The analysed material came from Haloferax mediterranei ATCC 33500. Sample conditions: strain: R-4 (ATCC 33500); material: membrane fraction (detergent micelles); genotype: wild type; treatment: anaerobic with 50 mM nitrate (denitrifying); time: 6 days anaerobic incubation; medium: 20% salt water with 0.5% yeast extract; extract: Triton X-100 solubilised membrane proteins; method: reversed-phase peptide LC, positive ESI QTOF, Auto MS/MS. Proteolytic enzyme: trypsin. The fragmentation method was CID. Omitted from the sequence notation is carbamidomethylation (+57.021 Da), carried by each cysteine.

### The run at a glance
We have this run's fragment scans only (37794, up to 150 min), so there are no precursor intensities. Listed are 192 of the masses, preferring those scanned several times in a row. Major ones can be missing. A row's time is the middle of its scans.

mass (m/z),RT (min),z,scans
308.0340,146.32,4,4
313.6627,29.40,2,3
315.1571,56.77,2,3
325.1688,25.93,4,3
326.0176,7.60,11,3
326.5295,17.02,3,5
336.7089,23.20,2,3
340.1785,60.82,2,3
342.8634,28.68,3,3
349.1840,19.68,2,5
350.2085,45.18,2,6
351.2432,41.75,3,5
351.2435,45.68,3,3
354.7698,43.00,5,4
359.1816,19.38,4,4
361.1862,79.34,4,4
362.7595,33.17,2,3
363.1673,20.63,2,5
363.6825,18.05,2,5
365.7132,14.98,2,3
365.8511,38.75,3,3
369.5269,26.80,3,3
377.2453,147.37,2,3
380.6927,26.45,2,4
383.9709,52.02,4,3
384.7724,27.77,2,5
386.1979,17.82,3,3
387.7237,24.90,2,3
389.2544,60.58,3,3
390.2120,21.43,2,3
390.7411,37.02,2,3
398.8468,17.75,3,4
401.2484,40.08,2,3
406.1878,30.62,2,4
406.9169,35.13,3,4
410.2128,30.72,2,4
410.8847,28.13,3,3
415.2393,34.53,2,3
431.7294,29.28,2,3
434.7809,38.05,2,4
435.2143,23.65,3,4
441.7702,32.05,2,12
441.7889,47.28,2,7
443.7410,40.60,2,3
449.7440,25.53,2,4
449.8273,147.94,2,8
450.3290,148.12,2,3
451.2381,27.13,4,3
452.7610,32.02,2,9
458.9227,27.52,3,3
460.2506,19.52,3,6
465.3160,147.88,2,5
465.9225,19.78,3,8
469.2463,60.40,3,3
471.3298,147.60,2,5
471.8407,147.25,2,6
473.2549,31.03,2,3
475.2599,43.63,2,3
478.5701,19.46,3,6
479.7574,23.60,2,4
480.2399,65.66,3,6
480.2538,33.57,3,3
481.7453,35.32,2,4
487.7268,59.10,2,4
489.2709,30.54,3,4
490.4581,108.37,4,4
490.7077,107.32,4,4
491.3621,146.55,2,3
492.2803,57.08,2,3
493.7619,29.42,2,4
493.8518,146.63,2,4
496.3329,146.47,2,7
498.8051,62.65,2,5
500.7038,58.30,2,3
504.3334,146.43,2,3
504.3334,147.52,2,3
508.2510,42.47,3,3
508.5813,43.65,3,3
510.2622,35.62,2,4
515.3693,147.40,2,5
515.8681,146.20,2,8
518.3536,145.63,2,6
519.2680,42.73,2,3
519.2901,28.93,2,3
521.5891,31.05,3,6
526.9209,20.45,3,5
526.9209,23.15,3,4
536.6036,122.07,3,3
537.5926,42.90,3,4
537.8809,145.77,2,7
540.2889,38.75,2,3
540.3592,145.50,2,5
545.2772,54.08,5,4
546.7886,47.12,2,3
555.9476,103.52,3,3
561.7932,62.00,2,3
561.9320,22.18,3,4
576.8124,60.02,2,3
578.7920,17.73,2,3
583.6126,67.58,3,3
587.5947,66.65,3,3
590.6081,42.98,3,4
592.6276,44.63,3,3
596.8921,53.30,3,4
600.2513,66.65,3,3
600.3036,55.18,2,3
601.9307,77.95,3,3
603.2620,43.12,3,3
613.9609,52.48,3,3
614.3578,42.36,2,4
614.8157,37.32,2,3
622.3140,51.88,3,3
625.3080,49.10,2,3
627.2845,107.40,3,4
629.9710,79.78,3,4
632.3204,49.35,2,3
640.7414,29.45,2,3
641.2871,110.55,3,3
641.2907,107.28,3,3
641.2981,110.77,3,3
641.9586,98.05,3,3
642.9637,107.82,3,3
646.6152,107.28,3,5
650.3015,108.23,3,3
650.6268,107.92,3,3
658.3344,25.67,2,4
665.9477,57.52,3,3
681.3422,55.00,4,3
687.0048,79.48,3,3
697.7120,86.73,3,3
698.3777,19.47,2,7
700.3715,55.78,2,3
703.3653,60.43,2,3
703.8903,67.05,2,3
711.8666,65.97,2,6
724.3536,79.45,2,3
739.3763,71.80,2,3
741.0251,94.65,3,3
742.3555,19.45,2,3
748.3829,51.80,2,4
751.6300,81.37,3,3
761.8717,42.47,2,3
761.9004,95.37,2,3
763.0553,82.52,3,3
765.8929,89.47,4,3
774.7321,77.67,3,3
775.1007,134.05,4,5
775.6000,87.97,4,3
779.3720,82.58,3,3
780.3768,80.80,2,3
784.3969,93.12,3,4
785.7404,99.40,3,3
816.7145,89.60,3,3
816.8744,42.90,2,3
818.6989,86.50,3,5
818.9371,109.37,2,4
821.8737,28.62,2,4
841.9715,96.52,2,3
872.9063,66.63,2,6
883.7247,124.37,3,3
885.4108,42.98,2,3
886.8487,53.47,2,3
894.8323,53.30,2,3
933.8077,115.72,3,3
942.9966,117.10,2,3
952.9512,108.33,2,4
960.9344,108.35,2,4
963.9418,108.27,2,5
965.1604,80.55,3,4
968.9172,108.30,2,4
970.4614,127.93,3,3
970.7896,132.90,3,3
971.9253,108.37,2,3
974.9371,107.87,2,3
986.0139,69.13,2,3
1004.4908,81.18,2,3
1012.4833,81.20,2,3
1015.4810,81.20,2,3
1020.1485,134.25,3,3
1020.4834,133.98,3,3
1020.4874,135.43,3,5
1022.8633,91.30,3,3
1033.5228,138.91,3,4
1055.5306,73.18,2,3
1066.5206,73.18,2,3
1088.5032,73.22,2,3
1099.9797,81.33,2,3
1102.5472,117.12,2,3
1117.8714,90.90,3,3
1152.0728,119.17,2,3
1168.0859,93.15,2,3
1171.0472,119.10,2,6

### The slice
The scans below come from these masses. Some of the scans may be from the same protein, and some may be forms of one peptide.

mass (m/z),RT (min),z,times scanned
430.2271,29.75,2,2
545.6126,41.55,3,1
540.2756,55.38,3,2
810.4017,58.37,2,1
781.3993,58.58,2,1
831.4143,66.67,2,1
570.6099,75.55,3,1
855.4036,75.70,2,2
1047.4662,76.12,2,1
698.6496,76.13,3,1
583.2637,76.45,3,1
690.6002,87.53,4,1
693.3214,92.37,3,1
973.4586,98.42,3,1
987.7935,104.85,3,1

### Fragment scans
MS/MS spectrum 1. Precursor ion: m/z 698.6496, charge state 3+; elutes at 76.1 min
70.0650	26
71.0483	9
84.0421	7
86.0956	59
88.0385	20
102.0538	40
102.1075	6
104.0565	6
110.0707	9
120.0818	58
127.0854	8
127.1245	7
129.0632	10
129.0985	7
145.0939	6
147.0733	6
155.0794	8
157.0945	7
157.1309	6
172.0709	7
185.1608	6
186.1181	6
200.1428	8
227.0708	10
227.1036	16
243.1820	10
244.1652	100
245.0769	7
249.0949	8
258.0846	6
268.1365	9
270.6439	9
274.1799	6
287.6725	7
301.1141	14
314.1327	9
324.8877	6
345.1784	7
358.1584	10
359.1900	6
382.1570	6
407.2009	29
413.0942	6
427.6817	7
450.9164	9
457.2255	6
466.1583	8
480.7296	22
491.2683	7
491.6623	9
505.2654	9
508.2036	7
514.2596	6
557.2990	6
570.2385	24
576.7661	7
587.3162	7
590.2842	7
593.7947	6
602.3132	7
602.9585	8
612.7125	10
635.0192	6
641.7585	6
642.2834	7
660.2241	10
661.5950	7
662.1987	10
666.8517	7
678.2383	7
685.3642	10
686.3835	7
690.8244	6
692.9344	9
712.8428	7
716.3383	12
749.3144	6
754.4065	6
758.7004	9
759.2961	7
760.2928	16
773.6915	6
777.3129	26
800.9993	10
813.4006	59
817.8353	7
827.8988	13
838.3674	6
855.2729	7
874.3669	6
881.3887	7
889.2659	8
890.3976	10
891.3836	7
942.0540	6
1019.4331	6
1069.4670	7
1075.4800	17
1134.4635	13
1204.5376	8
ID: GNEM(+15.99)TEVIEDFPELDDPK (99%)
Protein: A-type ATP synthase subunit A (atpA, I3R1D1)
Ions assigned: {"y2": 244.1652, "y3": 359.1900, "y6": 716.3383, "y7": 813.4006, "y7^2": 407.2009, "y8^2": 480.7296, "y9": 1075.4800, "y10": 1204.5376, "b2": 172.0709, "b3": 301.1141, "b6": 678.2383, "b7": 777.3129, "b8": 890.3976, "b9": 1019.4331, "b10": 1134.4635, "b6-H2O": 660.2241, "b7-H2O": 759.2961, "b7-NH3": 760.2928, "a7": 749.3144, "internal PE": 227.1036, "internal ED": 245.0769, "internal IED": 358.1584, "internal VIED": 457.2255, "internal PELDD": 570.2385, "Imm-P": 70.0650, "Imm-L/I": 86.0956, "Imm-D": 88.0385, "Imm-E": 102.0538, "Imm-F": 120.0818}

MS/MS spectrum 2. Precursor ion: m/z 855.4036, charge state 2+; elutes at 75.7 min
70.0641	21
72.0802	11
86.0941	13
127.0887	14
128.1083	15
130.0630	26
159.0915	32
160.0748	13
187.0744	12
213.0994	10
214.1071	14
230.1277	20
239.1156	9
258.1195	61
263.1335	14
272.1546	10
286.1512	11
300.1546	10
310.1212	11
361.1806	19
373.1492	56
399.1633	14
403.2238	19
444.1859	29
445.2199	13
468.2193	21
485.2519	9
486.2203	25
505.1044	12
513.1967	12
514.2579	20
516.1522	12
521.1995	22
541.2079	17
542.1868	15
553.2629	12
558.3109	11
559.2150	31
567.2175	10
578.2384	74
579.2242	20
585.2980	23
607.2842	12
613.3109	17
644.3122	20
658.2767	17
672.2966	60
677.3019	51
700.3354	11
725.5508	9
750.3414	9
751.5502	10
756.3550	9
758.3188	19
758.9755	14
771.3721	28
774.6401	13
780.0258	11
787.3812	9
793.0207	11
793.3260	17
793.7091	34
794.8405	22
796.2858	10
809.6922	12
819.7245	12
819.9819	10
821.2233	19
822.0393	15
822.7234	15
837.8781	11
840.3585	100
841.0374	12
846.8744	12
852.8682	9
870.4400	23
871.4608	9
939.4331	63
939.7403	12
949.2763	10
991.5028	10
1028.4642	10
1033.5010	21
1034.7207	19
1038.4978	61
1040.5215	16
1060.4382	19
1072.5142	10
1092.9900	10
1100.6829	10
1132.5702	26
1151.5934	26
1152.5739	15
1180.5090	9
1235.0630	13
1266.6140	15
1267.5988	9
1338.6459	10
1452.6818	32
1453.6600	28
ID: WADADIVVYVGCGER (95%)
Protein: A-type ATP synthase subunit A (atpA, I3R1D1)
Ions assigned: {"y3": 361.1806, "y5": 578.2384, "y6": 677.3019, "y7": 840.3585, "y8": 939.4331, "y9": 1038.4978, "y10": 1151.5934, "y11": 1266.6140, "y13": 1452.6818, "b2": 258.1195, "b3": 373.1492, "b4": 444.1859, "b5": 559.2150, "b6": 672.2966, "b7": 771.3721, "b8": 870.4400, "b9": 1033.5010, "b10": 1132.5702, "y2-H2O": 286.1512, "b5-H2O": 541.2079, "a2": 230.1277, "p-NH3^2": 846.8744, "internal ADI": 300.1546, "Imm-V": 72.0802, "Imm-L/I": 86.0941, "Imm-W": 159.0915}

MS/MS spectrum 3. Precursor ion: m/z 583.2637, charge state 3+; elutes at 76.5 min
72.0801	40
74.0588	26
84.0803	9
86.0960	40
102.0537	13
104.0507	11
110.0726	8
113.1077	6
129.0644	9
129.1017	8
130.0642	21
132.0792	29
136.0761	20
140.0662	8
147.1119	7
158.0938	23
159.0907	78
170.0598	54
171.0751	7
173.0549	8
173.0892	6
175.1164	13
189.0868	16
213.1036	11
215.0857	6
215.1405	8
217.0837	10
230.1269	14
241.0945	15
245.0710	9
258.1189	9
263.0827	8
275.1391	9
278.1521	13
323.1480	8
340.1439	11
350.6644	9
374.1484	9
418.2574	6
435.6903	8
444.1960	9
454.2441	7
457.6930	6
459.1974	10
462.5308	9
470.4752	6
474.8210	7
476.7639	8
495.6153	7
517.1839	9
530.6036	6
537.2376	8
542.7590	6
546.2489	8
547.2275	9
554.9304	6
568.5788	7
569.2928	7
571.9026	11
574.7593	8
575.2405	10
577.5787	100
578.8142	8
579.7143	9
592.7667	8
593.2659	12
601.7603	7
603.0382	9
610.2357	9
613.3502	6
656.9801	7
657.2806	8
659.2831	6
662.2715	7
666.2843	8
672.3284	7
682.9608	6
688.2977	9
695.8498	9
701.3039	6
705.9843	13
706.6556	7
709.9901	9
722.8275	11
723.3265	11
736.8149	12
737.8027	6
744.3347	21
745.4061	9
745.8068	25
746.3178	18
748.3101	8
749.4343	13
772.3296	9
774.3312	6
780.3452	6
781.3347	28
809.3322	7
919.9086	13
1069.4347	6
ID: not identified

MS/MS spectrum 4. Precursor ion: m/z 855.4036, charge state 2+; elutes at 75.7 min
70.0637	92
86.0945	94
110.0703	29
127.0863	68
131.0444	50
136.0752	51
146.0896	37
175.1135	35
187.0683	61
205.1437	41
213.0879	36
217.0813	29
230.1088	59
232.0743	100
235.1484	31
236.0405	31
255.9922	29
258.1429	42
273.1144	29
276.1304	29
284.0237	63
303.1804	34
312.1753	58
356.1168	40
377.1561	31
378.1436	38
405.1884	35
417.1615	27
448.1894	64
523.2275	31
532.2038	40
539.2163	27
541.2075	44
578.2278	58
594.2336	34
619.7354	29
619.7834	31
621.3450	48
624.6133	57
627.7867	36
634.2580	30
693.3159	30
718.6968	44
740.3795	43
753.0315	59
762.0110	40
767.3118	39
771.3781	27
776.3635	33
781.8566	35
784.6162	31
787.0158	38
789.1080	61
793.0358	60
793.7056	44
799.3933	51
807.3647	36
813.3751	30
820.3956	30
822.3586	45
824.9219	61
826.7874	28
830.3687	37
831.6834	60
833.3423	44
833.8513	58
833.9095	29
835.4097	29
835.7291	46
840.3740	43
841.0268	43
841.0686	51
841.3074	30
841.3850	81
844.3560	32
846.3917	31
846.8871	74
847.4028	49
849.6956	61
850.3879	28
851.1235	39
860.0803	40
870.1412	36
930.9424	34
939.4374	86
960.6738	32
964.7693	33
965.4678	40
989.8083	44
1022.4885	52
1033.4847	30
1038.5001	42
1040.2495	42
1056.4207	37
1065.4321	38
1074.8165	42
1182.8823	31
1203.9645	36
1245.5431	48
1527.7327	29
Same precursor as scan 2 and at about the same time. The peaks in common include scan 2's b7, b9, y5, y7, y8 and y9.
ID: WADADIVVYVGCGER (90%)
Protein: A-type ATP synthase subunit A (atpA, I3R1D1)
Ions assigned: {"y5": 578.2278, "y7": 840.3740, "y8": 939.4374, "y9": 1038.5001, "b7": 771.3781, "b9": 1033.4847, "y7-H2O": 822.3586, "b5-H2O": 541.2075, "p-H2O^2": 846.3917, "p-NH3^2": 846.8871, "Imm-L/I": 86.0945, "Imm-Y": 136.0752}

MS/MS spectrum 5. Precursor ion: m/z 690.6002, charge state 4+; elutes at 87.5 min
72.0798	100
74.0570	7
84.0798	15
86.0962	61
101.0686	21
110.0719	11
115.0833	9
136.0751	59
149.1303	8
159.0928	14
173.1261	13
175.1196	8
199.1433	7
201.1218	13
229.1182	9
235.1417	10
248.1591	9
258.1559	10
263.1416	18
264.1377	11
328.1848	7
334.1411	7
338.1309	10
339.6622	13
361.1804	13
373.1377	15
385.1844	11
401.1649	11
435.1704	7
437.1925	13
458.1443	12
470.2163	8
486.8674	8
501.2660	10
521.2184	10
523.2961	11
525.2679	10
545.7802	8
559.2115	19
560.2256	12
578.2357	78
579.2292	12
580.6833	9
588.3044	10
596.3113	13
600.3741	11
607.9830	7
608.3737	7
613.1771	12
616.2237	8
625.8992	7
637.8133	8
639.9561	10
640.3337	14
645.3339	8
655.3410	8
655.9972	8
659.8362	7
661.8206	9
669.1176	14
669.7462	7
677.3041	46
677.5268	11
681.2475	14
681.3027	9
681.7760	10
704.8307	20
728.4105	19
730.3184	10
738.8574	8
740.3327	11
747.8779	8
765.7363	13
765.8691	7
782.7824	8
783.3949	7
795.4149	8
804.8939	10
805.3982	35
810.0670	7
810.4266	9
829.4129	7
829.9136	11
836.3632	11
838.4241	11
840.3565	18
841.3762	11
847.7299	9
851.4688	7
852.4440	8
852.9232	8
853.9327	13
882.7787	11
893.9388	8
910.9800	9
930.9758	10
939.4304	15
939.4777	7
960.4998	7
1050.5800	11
ID: TVTQHQLAK(+43.01)WADADIVVYVGCGER (30%) / (+43.01)-TVTQHQLAKWADADIVVYVGCGER (5%)
Localization is not certain.
Protein: A-type ATP synthase subunit A (atpA, I3R1D1), if the peptide is right
Ions assigned under the best match: {"y1": 175.1196, "y3": 361.1804, "y4": 521.2184, "y5": 578.2357, "y6": 677.3041, "y7": 840.3565, "y8": 939.4304, "y8^2": 470.2163, "b2": 201.1218, "b9": 1050.5800, "b14^2": 804.8939, "b16^2": 910.9800, "b17^2": 960.4998, "y5-H2O": 560.2256, "b6-NH3^2": 339.6622, "b11-H2O^2": 645.3339, "b13-NH3^2": 738.8574, "b15-H2O^2": 852.4440, "b15-NH3^2": 852.9232, "a2": 173.1261, "internal VV": 199.1433, "internal DI": 229.1182, "internal VY": 263.1416, "internal DIV": 328.1848, "internal ADAD": 373.1377, "Imm-V": 72.0798, "Imm-L/I": 86.0962, "Imm-H": 110.0719, "Imm-Y": 136.0751, "Imm-W": 159.0928}

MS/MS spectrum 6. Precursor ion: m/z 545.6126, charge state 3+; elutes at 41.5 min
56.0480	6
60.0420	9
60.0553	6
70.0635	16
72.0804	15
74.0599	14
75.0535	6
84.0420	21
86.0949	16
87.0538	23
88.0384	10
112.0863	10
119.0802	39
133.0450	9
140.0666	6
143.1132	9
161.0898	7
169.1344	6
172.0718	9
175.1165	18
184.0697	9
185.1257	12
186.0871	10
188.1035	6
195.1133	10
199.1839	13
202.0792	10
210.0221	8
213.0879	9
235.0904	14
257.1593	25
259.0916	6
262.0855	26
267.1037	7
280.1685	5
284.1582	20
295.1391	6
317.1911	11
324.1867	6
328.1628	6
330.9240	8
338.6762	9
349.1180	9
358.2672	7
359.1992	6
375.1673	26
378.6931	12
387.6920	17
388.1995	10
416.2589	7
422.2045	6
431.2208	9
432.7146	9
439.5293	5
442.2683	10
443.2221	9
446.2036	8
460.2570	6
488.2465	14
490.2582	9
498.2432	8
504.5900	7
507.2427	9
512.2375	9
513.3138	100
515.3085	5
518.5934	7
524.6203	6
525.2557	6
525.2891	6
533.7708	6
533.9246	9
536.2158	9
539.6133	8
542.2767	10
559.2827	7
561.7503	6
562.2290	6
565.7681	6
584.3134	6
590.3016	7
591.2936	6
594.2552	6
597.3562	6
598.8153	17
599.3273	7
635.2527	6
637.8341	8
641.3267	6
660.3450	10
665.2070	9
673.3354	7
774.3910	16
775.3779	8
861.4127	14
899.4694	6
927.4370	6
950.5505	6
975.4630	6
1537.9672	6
ID: TCLIANTSNM(+15.99)PVAAR (90%)
Protein: A-type ATP synthase subunit A (atpA, I3R1D1)
Ions assigned: {"y1": 175.1165, "y3": 317.1911, "y4": 416.2589, "y5": 513.3138, "y5^2": 257.1593, "y6": 660.3450, "y7^2": 387.6920, "y8^2": 431.2208, "b2": 262.0855, "b3": 375.1673, "b4": 488.2465, "b5": 559.2827, "b6": 673.3354, "b7": 774.3910, "b8": 861.4127, "b9": 975.4630, "y8-H2O^2": 422.2045, "y11-NH3^2": 565.7681, "a1": 74.0599, "a4": 460.2570, "internal SNM(+15.99)": 349.1180, "Imm-P": 70.0635, "Imm-V": 72.0804, "Imm-L/I": 86.0949, "Imm-N": 87.0538, "Imm-R-NH3": 112.0863}

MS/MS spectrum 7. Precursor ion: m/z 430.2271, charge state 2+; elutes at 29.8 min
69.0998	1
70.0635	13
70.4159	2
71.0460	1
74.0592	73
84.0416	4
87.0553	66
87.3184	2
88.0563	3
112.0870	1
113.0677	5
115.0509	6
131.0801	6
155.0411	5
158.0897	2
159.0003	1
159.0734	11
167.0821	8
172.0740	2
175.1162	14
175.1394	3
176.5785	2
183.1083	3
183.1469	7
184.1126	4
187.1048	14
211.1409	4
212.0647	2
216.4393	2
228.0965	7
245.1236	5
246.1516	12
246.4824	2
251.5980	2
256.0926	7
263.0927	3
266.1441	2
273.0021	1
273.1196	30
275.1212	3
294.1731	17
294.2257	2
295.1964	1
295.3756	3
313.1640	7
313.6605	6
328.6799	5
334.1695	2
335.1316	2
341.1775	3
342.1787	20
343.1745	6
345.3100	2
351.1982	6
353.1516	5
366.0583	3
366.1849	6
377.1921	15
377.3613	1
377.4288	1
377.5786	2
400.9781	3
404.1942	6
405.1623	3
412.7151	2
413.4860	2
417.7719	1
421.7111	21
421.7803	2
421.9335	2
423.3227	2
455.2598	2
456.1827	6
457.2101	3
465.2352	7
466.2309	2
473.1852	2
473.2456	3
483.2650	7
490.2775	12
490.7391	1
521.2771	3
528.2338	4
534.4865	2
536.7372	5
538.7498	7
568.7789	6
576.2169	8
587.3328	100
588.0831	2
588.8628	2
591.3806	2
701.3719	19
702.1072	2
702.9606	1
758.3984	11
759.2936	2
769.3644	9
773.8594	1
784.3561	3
ID: TGNPLMAR (99%)
Protein: A-type ATP synthase subunit A (atpA, I3R1D1)
Ions assigned: {"y1": 175.1162, "y2": 246.1516, "y3": 377.1921, "y4": 490.2775, "y5": 587.3328, "y5^2": 294.1731, "y6": 701.3719, "y6^2": 351.1982, "y7": 758.3984, "b2": 159.0734, "b3": 273.1196, "b5": 483.2650, "y1-NH3": 158.0897, "y4-NH3": 473.2456, "b3-NH3": 256.0926, "b4-NH3": 353.1516, "b5-NH3": 466.2309, "a1": 74.0592, "a2": 131.0801, "a3": 245.1236, "a5": 455.2598, "p-NH3^2": 421.7111, "Imm-P": 70.0635, "Imm-N": 87.0553, "Imm-R-NH3": 112.0870}

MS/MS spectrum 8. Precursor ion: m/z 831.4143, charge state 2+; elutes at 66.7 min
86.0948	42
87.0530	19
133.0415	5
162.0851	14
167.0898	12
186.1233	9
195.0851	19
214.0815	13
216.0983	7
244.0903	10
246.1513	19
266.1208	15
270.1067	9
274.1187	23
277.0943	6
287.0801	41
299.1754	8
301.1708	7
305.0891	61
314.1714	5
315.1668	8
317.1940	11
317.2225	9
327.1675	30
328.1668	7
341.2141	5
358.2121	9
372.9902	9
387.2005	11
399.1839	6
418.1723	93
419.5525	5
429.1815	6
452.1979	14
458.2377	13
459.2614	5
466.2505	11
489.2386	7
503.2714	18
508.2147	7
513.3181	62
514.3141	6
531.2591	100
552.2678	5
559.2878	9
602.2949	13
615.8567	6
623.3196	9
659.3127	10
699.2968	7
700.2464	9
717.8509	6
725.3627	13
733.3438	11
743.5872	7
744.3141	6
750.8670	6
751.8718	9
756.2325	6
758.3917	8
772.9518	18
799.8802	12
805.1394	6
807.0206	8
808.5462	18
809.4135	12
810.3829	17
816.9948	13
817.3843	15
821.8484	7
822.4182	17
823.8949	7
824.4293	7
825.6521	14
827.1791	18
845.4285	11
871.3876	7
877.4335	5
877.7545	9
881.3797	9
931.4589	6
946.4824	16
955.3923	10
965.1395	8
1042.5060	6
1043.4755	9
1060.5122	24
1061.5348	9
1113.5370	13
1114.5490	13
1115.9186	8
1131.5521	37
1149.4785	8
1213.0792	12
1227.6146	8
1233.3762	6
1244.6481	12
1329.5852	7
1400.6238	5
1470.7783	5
ID: (+43.01)-TCLIANTSNMPVAAR (90%)
Protein: A-type ATP synthase subunit A (atpA, I3R1D1)
Ions assigned: {"y2": 246.1513, "y3": 317.1940, "y5": 513.3181, "y7": 758.3917, "y8": 845.4285, "y9": 946.4824, "y10": 1060.5122, "y11": 1131.5521, "y12": 1244.6481, "b2": 305.0891, "b3": 418.1723, "b4": 531.2591, "b5": 602.2949, "b7": 817.3843, "y10-H2O": 1042.5060, "y10-NH3": 1043.4755, "y11-H2O": 1113.5370, "y11-NH3": 1114.5490, "y12-NH3": 1227.6146, "y14-NH3^2": 750.8670, "b2-H2O": 287.0801, "a2": 277.0943, "p-H2O^2": 822.4182, "internal NT": 216.0983, "internal CL": 274.1187, "internal MPV": 328.1668, "Imm-L/I": 86.0948, "Imm-C(cam)": 133.0415}

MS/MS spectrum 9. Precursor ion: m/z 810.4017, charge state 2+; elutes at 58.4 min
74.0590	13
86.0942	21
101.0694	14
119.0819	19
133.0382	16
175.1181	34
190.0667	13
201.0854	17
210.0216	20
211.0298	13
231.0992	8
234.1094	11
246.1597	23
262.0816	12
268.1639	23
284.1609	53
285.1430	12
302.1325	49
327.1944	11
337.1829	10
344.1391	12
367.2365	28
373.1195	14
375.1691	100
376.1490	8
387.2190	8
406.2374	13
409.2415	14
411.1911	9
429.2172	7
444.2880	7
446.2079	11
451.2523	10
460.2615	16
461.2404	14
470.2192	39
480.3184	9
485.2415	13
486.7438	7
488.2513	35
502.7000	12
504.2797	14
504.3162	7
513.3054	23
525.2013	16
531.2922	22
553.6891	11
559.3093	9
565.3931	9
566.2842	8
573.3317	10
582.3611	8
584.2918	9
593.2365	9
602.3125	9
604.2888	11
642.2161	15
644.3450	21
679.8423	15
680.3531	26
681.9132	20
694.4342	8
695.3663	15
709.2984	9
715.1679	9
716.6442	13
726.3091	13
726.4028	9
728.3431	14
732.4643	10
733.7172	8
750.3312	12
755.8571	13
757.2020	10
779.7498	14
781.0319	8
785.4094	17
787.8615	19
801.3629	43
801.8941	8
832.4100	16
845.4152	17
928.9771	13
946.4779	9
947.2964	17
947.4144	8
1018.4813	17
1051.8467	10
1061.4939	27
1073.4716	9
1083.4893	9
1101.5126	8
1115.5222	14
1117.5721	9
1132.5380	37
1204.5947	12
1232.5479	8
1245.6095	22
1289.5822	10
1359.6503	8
Against scan 6, the neutral mass is about 15.03 Da lighter. Recurring here: that scan's b2, b3, b4, y1 and y5.
ID: TCLIAN(+0.98)TSNMPVAAR (98%)
Protein: A-type ATP synthase subunit A (atpA, I3R1D1)
Ions assigned: {"y1": 175.1181, "y2": 246.1597, "y5": 513.3054, "y6": 644.3450, "y8": 845.4152, "y9": 946.4779, "y10": 1061.4939, "y11": 1132.5380, "y12": 1245.6095, "y13^2": 679.8423, "b2": 262.0816, "b3": 375.1691, "b4": 488.2513, "y11-NH3": 1115.5222, "a1": 74.0590, "p-NH3^2": 801.8941, "internal PVA": 268.1639, "Imm-L/I": 86.0942}

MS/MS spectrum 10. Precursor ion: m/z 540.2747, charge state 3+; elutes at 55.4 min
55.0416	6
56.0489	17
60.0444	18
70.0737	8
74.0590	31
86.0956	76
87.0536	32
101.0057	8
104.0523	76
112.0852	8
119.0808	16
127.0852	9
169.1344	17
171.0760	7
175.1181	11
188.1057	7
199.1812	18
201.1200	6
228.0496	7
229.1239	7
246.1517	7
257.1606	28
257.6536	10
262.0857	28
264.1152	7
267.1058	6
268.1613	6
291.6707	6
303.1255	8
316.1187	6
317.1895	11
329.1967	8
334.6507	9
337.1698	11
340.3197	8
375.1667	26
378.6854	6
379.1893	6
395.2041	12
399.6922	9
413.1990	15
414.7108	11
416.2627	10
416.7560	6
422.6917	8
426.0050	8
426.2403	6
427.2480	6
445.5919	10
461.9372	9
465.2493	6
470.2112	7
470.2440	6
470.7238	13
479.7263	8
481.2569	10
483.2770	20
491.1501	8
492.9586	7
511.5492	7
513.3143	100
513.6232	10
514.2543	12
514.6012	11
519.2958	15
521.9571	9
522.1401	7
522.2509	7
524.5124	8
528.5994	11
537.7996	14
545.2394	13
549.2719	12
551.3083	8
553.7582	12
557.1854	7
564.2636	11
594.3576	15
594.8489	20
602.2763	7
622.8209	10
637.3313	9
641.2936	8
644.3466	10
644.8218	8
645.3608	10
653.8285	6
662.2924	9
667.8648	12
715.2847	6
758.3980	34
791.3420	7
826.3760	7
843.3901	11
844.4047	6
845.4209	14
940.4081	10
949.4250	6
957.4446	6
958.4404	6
Relative to scan 9, this peptide measures about 0.99 Da lighter. The peaks in common include scan 9's b2, b3, y1, y5, y6 and y8.
ID: TCLIANTSNMPVAAR (99%)
Protein: A-type ATP synthase subunit A (atpA, I3R1D1)
Ions assigned: {"y1": 175.1181, "y2": 246.1517, "y3": 317.1895, "y4": 416.2627, "y5": 513.3143, "y5^2": 257.1606, "y6": 644.3466, "y7": 758.3980, "y8": 845.4209, "y12^2": 622.8209, "b2": 262.0857, "b3": 375.1667, "y2-NH3": 229.1239, "y8-NH3^2": 414.7108, "y10-NH3^2": 522.2509, "b4-H2O": 470.2440, "b8-H2O": 843.3901, "b9-H2O": 957.4446, "b9-NH3": 958.4404, "a1": 74.0590, "internal NTS": 303.1255, "Imm-S": 60.0444, "Imm-L/I": 86.0956, "Imm-N": 87.0536, "Imm-M": 104.0523, "Imm-R-NH3": 112.0852}

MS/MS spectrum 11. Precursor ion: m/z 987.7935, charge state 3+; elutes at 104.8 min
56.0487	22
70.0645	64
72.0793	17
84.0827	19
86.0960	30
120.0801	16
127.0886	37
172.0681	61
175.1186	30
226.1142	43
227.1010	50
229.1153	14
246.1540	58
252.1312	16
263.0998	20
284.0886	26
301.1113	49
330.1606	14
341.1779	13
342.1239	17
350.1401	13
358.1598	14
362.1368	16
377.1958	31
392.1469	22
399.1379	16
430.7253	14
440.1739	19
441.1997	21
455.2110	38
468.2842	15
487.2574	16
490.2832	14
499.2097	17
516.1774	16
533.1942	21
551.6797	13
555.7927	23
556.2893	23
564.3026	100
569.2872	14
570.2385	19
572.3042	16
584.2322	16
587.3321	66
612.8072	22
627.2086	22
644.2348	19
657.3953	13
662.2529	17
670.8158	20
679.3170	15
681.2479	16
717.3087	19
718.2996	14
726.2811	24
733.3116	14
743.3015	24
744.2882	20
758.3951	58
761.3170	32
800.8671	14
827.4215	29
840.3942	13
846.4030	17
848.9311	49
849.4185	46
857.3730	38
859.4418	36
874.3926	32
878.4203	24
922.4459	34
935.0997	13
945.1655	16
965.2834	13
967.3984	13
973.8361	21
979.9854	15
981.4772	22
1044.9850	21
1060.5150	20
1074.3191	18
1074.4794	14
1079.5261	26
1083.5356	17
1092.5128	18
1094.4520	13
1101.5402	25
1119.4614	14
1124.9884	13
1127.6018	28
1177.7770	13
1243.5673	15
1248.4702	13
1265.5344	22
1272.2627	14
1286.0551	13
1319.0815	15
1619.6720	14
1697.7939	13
Relative to scan 7, this peptide measures about 2101.92 Da heavier. Recurring here: that scan's y1, y2, y3, y4, y5 and y7.
ID: GNEMTEVIEDFPELDDPK(+43.01)TGNPLMAR (90%)
Protein: A-type ATP synthase subunit A (atpA, I3R1D1)
Ions assigned: {"y1": 175.1186, "y2": 246.1540, "y3": 377.1958, "y4": 490.2832, "y5": 587.3321, "y7": 758.3951, "y8": 859.4418, "y10": 1127.6018, "y10^2": 564.3026, "y12^2": 679.3170, "y15^2": 848.9311, "y16^2": 922.4459, "y17^2": 979.9854, "b3": 301.1113, "b5": 533.1942, "b6": 662.2529, "b7": 761.3170, "b8": 874.3926, "b11": 1265.5344, "y10-NH3^2": 555.7927, "y11-H2O^2": 612.8072, "y12-NH3^2": 670.8158, "y15-NH3^2": 840.3942, "y19-NH3^2": 1092.5128, "b3-NH3": 284.0886, "b5-NH3": 516.1774, "b6-H2O": 644.2348, "b7-H2O": 743.3015, "b7-NH3": 744.2882, "b8-NH3": 857.3730, "a8": 846.4030, "internal PE": 227.1010, "internal DF": 263.0998, "internal IED": 358.1598, "internal EMT": 362.1368, "internal EDF": 392.1469, "internal LDDP": 441.1997, "internal PELD": 455.2110, "internal FPEL": 487.2574, "internal DDPK(+43.01)": 499.2097, "internal PELDD": 570.2385, "Imm-P": 70.0645, "Imm-V": 72.0793, "Imm-L/I": 86.0960, "Imm-F": 120.0801, "y10-NH3^2 M+1": 556.2893}

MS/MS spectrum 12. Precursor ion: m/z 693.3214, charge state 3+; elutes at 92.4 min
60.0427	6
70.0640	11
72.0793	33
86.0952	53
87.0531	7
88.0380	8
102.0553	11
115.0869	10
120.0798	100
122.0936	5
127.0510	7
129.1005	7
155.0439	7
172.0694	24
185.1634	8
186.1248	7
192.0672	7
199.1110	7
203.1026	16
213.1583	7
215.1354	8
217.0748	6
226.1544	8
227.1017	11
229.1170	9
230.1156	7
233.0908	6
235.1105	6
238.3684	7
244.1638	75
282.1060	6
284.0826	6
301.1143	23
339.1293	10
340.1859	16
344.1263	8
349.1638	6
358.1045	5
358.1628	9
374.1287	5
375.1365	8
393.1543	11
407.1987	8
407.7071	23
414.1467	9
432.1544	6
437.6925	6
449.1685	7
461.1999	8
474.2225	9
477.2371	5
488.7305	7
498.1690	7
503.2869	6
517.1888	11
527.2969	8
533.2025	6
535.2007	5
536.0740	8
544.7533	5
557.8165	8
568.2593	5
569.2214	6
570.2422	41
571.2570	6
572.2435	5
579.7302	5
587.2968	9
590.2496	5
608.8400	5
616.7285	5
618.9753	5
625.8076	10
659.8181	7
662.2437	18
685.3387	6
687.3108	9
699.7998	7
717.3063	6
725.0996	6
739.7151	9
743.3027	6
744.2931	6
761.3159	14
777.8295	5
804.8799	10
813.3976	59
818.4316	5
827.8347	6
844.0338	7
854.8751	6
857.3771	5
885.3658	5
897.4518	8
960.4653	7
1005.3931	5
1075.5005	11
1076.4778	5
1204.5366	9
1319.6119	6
Against scan 1, the neutral mass is about 15.98 Da lighter. Shared peaks include that scan's b2, b3, y2, y7, y7^2, y9 and y10. Moved by the same mass: that scan's b6 to 662.2437, b7 to 761.3159.
ID: GNEMTEVIEDFPELDDPK (99%)
Protein: A-type ATP synthase subunit A (atpA, I3R1D1)
Ions assigned: {"y2": 244.1638, "y4": 474.2225, "y5": 587.2968, "y7": 813.3976, "y7^2": 407.1987, "y8": 960.4653, "y9": 1075.5005, "y10": 1204.5366, "b2": 172.0694, "b3": 301.1143, "b4": 432.1544, "b5": 533.2025, "b6": 662.2437, "b7": 761.3159, "y1-H2O": 129.1005, "y2-H2O": 226.1544, "b2-NH3": 155.0439, "b3-NH3": 284.0826, "b4-H2O": 414.1467, "b7-H2O": 743.3027, "b7-NH3": 744.2931, "b8-NH3": 857.3771, "p-H2O^3": 687.3108, "internal VI-CO": 185.1634, "internal VI": 213.1583, "internal PE": 227.1017, "internal EV": 229.1170, "internal PEL": 340.1859, "internal IED": 358.1628, "internal PELDD": 570.2422, "Imm-P": 70.0640, "Imm-V": 72.0793, "Imm-L/I": 86.0952, "Imm-D": 88.0380, "Imm-E": 102.0553, "Imm-F": 120.0798}

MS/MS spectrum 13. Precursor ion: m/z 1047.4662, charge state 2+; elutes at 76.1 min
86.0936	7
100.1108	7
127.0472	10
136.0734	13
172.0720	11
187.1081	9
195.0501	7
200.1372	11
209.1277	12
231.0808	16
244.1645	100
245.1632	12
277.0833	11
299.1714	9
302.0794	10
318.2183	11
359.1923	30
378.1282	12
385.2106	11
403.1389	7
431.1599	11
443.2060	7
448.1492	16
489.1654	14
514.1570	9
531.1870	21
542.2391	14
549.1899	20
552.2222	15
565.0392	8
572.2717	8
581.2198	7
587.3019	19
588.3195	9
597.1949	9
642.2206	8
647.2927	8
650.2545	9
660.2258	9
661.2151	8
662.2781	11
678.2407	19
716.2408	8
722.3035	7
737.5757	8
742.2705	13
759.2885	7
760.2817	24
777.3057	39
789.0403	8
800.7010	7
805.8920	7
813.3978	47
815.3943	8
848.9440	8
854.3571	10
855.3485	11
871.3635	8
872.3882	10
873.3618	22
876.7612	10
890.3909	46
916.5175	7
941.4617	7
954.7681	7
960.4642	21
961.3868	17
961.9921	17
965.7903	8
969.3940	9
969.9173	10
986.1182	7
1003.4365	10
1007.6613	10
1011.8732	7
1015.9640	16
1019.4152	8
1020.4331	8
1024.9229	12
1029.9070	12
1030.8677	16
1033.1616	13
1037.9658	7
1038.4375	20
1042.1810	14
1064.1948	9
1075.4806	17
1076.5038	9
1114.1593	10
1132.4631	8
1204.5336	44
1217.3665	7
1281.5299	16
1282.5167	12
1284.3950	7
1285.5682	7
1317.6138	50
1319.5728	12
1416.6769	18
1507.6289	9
The same neutral mass as scan 1, in a different charge state and at about the same time. The peaks in common include that scan's b6, b7, b8, y2, y3, y7, y9 and y10.
ID: GNEM(+15.99)TEVIEDFPELDDPK (99%)
Protein: A-type ATP synthase subunit A (atpA, I3R1D1)
Ions assigned: {"y2": 244.1645, "y3": 359.1923, "y5": 587.3019, "y7": 813.3978, "y8": 960.4642, "y9": 1075.4806, "y10": 1204.5336, "y11": 1317.6138, "y12": 1416.6769, "b2": 172.0720, "b4": 448.1492, "b5": 549.1899, "b6": 678.2407, "b7": 777.3057, "b8": 890.3909, "b11": 1281.5299, "b13": 1507.6289, "b5-H2O": 531.1870, "b6-H2O": 660.2258, "b6-NH3": 661.2151, "b7-H2O": 759.2885, "b7-NH3": 760.2817, "b8-H2O": 872.3882, "b8-NH3": 873.3618, "internal EM(+15.99)": 277.0833, "Imm-L/I": 86.0936}

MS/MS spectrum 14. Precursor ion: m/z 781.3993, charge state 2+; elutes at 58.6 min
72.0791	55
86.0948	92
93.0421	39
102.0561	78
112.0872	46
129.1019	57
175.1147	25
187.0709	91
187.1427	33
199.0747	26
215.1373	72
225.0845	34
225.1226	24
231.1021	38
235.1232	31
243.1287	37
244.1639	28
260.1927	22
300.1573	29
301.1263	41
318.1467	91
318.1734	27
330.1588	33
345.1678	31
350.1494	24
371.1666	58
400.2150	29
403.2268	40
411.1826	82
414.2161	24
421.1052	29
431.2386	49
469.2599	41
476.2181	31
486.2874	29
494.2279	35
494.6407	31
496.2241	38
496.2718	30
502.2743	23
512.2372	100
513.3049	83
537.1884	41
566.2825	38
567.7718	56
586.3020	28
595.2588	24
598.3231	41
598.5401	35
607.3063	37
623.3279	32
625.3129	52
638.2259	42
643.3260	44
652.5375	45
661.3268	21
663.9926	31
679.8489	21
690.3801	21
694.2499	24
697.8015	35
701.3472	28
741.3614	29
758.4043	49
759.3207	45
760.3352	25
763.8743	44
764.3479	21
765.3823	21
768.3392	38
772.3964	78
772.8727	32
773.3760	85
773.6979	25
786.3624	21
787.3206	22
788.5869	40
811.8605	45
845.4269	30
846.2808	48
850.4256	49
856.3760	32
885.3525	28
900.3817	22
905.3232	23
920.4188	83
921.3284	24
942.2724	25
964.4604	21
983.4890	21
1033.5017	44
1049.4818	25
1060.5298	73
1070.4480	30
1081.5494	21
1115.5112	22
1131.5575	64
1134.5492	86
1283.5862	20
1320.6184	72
ID: not identified

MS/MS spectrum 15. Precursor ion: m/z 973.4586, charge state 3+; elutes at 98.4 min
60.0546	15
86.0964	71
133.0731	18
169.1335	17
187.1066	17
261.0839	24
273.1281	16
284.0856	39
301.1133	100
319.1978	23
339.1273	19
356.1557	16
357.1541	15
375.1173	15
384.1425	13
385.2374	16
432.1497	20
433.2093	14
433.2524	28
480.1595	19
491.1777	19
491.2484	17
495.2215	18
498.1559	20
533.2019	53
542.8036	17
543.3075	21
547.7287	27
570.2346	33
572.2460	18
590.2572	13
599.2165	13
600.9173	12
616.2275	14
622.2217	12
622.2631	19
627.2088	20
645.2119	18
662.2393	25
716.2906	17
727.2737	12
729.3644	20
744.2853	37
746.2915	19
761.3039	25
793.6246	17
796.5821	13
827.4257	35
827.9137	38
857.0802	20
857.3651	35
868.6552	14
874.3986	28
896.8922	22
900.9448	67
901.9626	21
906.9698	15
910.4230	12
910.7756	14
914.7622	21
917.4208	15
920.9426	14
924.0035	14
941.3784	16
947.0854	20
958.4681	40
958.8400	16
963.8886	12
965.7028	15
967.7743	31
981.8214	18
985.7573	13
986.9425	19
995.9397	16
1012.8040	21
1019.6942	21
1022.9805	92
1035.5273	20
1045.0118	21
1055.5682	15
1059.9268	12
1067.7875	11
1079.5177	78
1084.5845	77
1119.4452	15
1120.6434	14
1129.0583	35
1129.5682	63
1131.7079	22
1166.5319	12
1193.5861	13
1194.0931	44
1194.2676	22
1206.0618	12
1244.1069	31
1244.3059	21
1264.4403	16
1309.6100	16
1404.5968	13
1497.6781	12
Compared with scan 11, the neutral mass is about 43.00 Da lighter. The peaks in common include that scan's b3, b5, b6, b7 and b8. Shifted by that mass, divided by the ion's charge: that scan's y10 to 1084.5845, y10^2 to 542.8036, y15^2 to 827.4257, y16^2 to 900.9448, y17^2 to 958.4681.
ID: GNEMTEVIEDFPELDDPKTGNPLMAR (90%)
Protein: A-type ATP synthase subunit A (atpA, I3R1D1)
Ions assigned: {"y10": 1084.5845, "y10^2": 542.8036, "y15^2": 827.4257, "y16^2": 900.9448, "y17^2": 958.4681, "y18^2": 1022.9805, "y19^2": 1079.5177, "y20^2": 1129.0583, "y21^2": 1193.5861, "y22^2": 1244.1069, "y23^2": 1309.6100, "b3": 301.1133, "b4": 432.1497, "b5": 533.2019, "b6": 662.2393, "b7": 761.3039, "b8": 874.3986, "b21^2": 1166.5319, "b3-NH3": 284.0856, "b6-NH3": 645.2119, "b7-NH3": 744.2853, "b8-NH3": 857.3651, "b22-H2O^2": 1206.0618, "p-NH3^3": 967.7743, "internal EMTE": 491.1777, "internal PELDD": 570.2346, "Imm-L/I": 86.0964, "y10^2 M+1": 543.3075, "y20^2 M+1": 1129.5682}

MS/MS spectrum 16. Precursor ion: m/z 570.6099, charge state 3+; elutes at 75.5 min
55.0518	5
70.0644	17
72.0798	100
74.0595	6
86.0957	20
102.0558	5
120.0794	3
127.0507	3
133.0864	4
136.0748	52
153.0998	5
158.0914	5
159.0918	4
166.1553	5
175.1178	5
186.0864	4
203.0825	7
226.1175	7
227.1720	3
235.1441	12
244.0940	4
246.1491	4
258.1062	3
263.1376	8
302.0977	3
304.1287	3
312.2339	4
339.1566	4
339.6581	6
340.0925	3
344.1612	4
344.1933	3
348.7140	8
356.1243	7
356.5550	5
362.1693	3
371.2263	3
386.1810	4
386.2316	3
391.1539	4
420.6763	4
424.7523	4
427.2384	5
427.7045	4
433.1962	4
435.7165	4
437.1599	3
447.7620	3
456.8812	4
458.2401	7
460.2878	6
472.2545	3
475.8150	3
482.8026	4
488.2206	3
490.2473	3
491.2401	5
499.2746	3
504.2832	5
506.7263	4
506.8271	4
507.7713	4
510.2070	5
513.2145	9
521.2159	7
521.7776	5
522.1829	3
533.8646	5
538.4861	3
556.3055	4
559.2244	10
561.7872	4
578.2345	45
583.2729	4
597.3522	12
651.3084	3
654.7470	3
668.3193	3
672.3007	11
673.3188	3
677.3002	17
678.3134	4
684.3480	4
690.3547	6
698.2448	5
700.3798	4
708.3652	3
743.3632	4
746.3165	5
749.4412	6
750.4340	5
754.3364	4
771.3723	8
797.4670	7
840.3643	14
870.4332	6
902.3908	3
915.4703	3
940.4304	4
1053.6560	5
Same neutral mass as scan 2, at another charge and at about the same time. The peaks in common include that scan's b5, b6, b7, b8, y5, y6 and y7.
ID: WADADIVVYVGCGER (90%)
Protein: A-type ATP synthase subunit A (atpA, I3R1D1)
Ions assigned: {"y1": 175.1178, "y4": 521.2159, "y5": 578.2345, "y6": 677.3002, "y6^2": 339.1566, "y7": 840.3643, "b5": 559.2244, "b6": 672.3007, "b7": 771.3723, "b8": 870.4332, "y1-NH3": 158.0914, "y3-NH3": 344.1612, "internal VY-CO": 235.1441, "internal ADA": 258.1062, "internal VY": 263.1376, "internal DAD": 302.0977, "Imm-V": 72.0798, "Imm-L/I": 86.0957, "Imm-E": 102.0558, "Imm-Y": 136.0748, "Imm-W": 159.0918}
Probably mixed in: RLPVMVTPQWVETR, 3+, precursor 571.31. Ions: b5 597.3522, y5 690.3547, b7 797.4670, y7 915.4703

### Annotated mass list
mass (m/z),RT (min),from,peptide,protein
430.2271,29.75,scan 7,TGNPLMAR,atpA
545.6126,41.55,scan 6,TCLIANTSNM(+15.99)PVAAR,atpA
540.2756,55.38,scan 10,TCLIANTSNMPVAAR,atpA
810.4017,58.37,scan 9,TCLIAN(+0.98)TSNMPVAAR,atpA
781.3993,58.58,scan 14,unknown,-
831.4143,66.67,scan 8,(+43.01)-TCLIANTSNMPVAAR,atpA
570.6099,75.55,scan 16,WADADIVVYVGCGER,atpA
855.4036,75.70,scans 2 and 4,WADADIVVYVGCGER,atpA
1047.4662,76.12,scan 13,GNEM(+15.99)TEVIEDFPELDDPK,atpA
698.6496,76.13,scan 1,GNEM(+15.99)TEVIEDFPELDDPK,atpA
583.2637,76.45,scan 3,unknown,-
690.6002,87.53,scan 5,TVTQHQLAK(+43.01)WADADIVVYVGCGER (only a guess),"atpA, if the peptide is right"
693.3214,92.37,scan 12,GNEMTEVIEDFPELDDPK,atpA
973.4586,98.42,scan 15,GNEMTEVIEDFPELDDPKTGNPLMAR,atpA
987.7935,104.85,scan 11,GNEMTEVIEDFPELDDPK(+43.01)TGNPLMAR,atpA

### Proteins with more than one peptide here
- Scans 1, 2, 4, 6, 7, 8, 9, 10, 11, 12, 13, 15 and 16: 5 peptides of A-type ATP synthase subunit A (atpA, I3R1D1). These scans cover residues 254-309 of its 586 residues. Scan 5 may belong here too.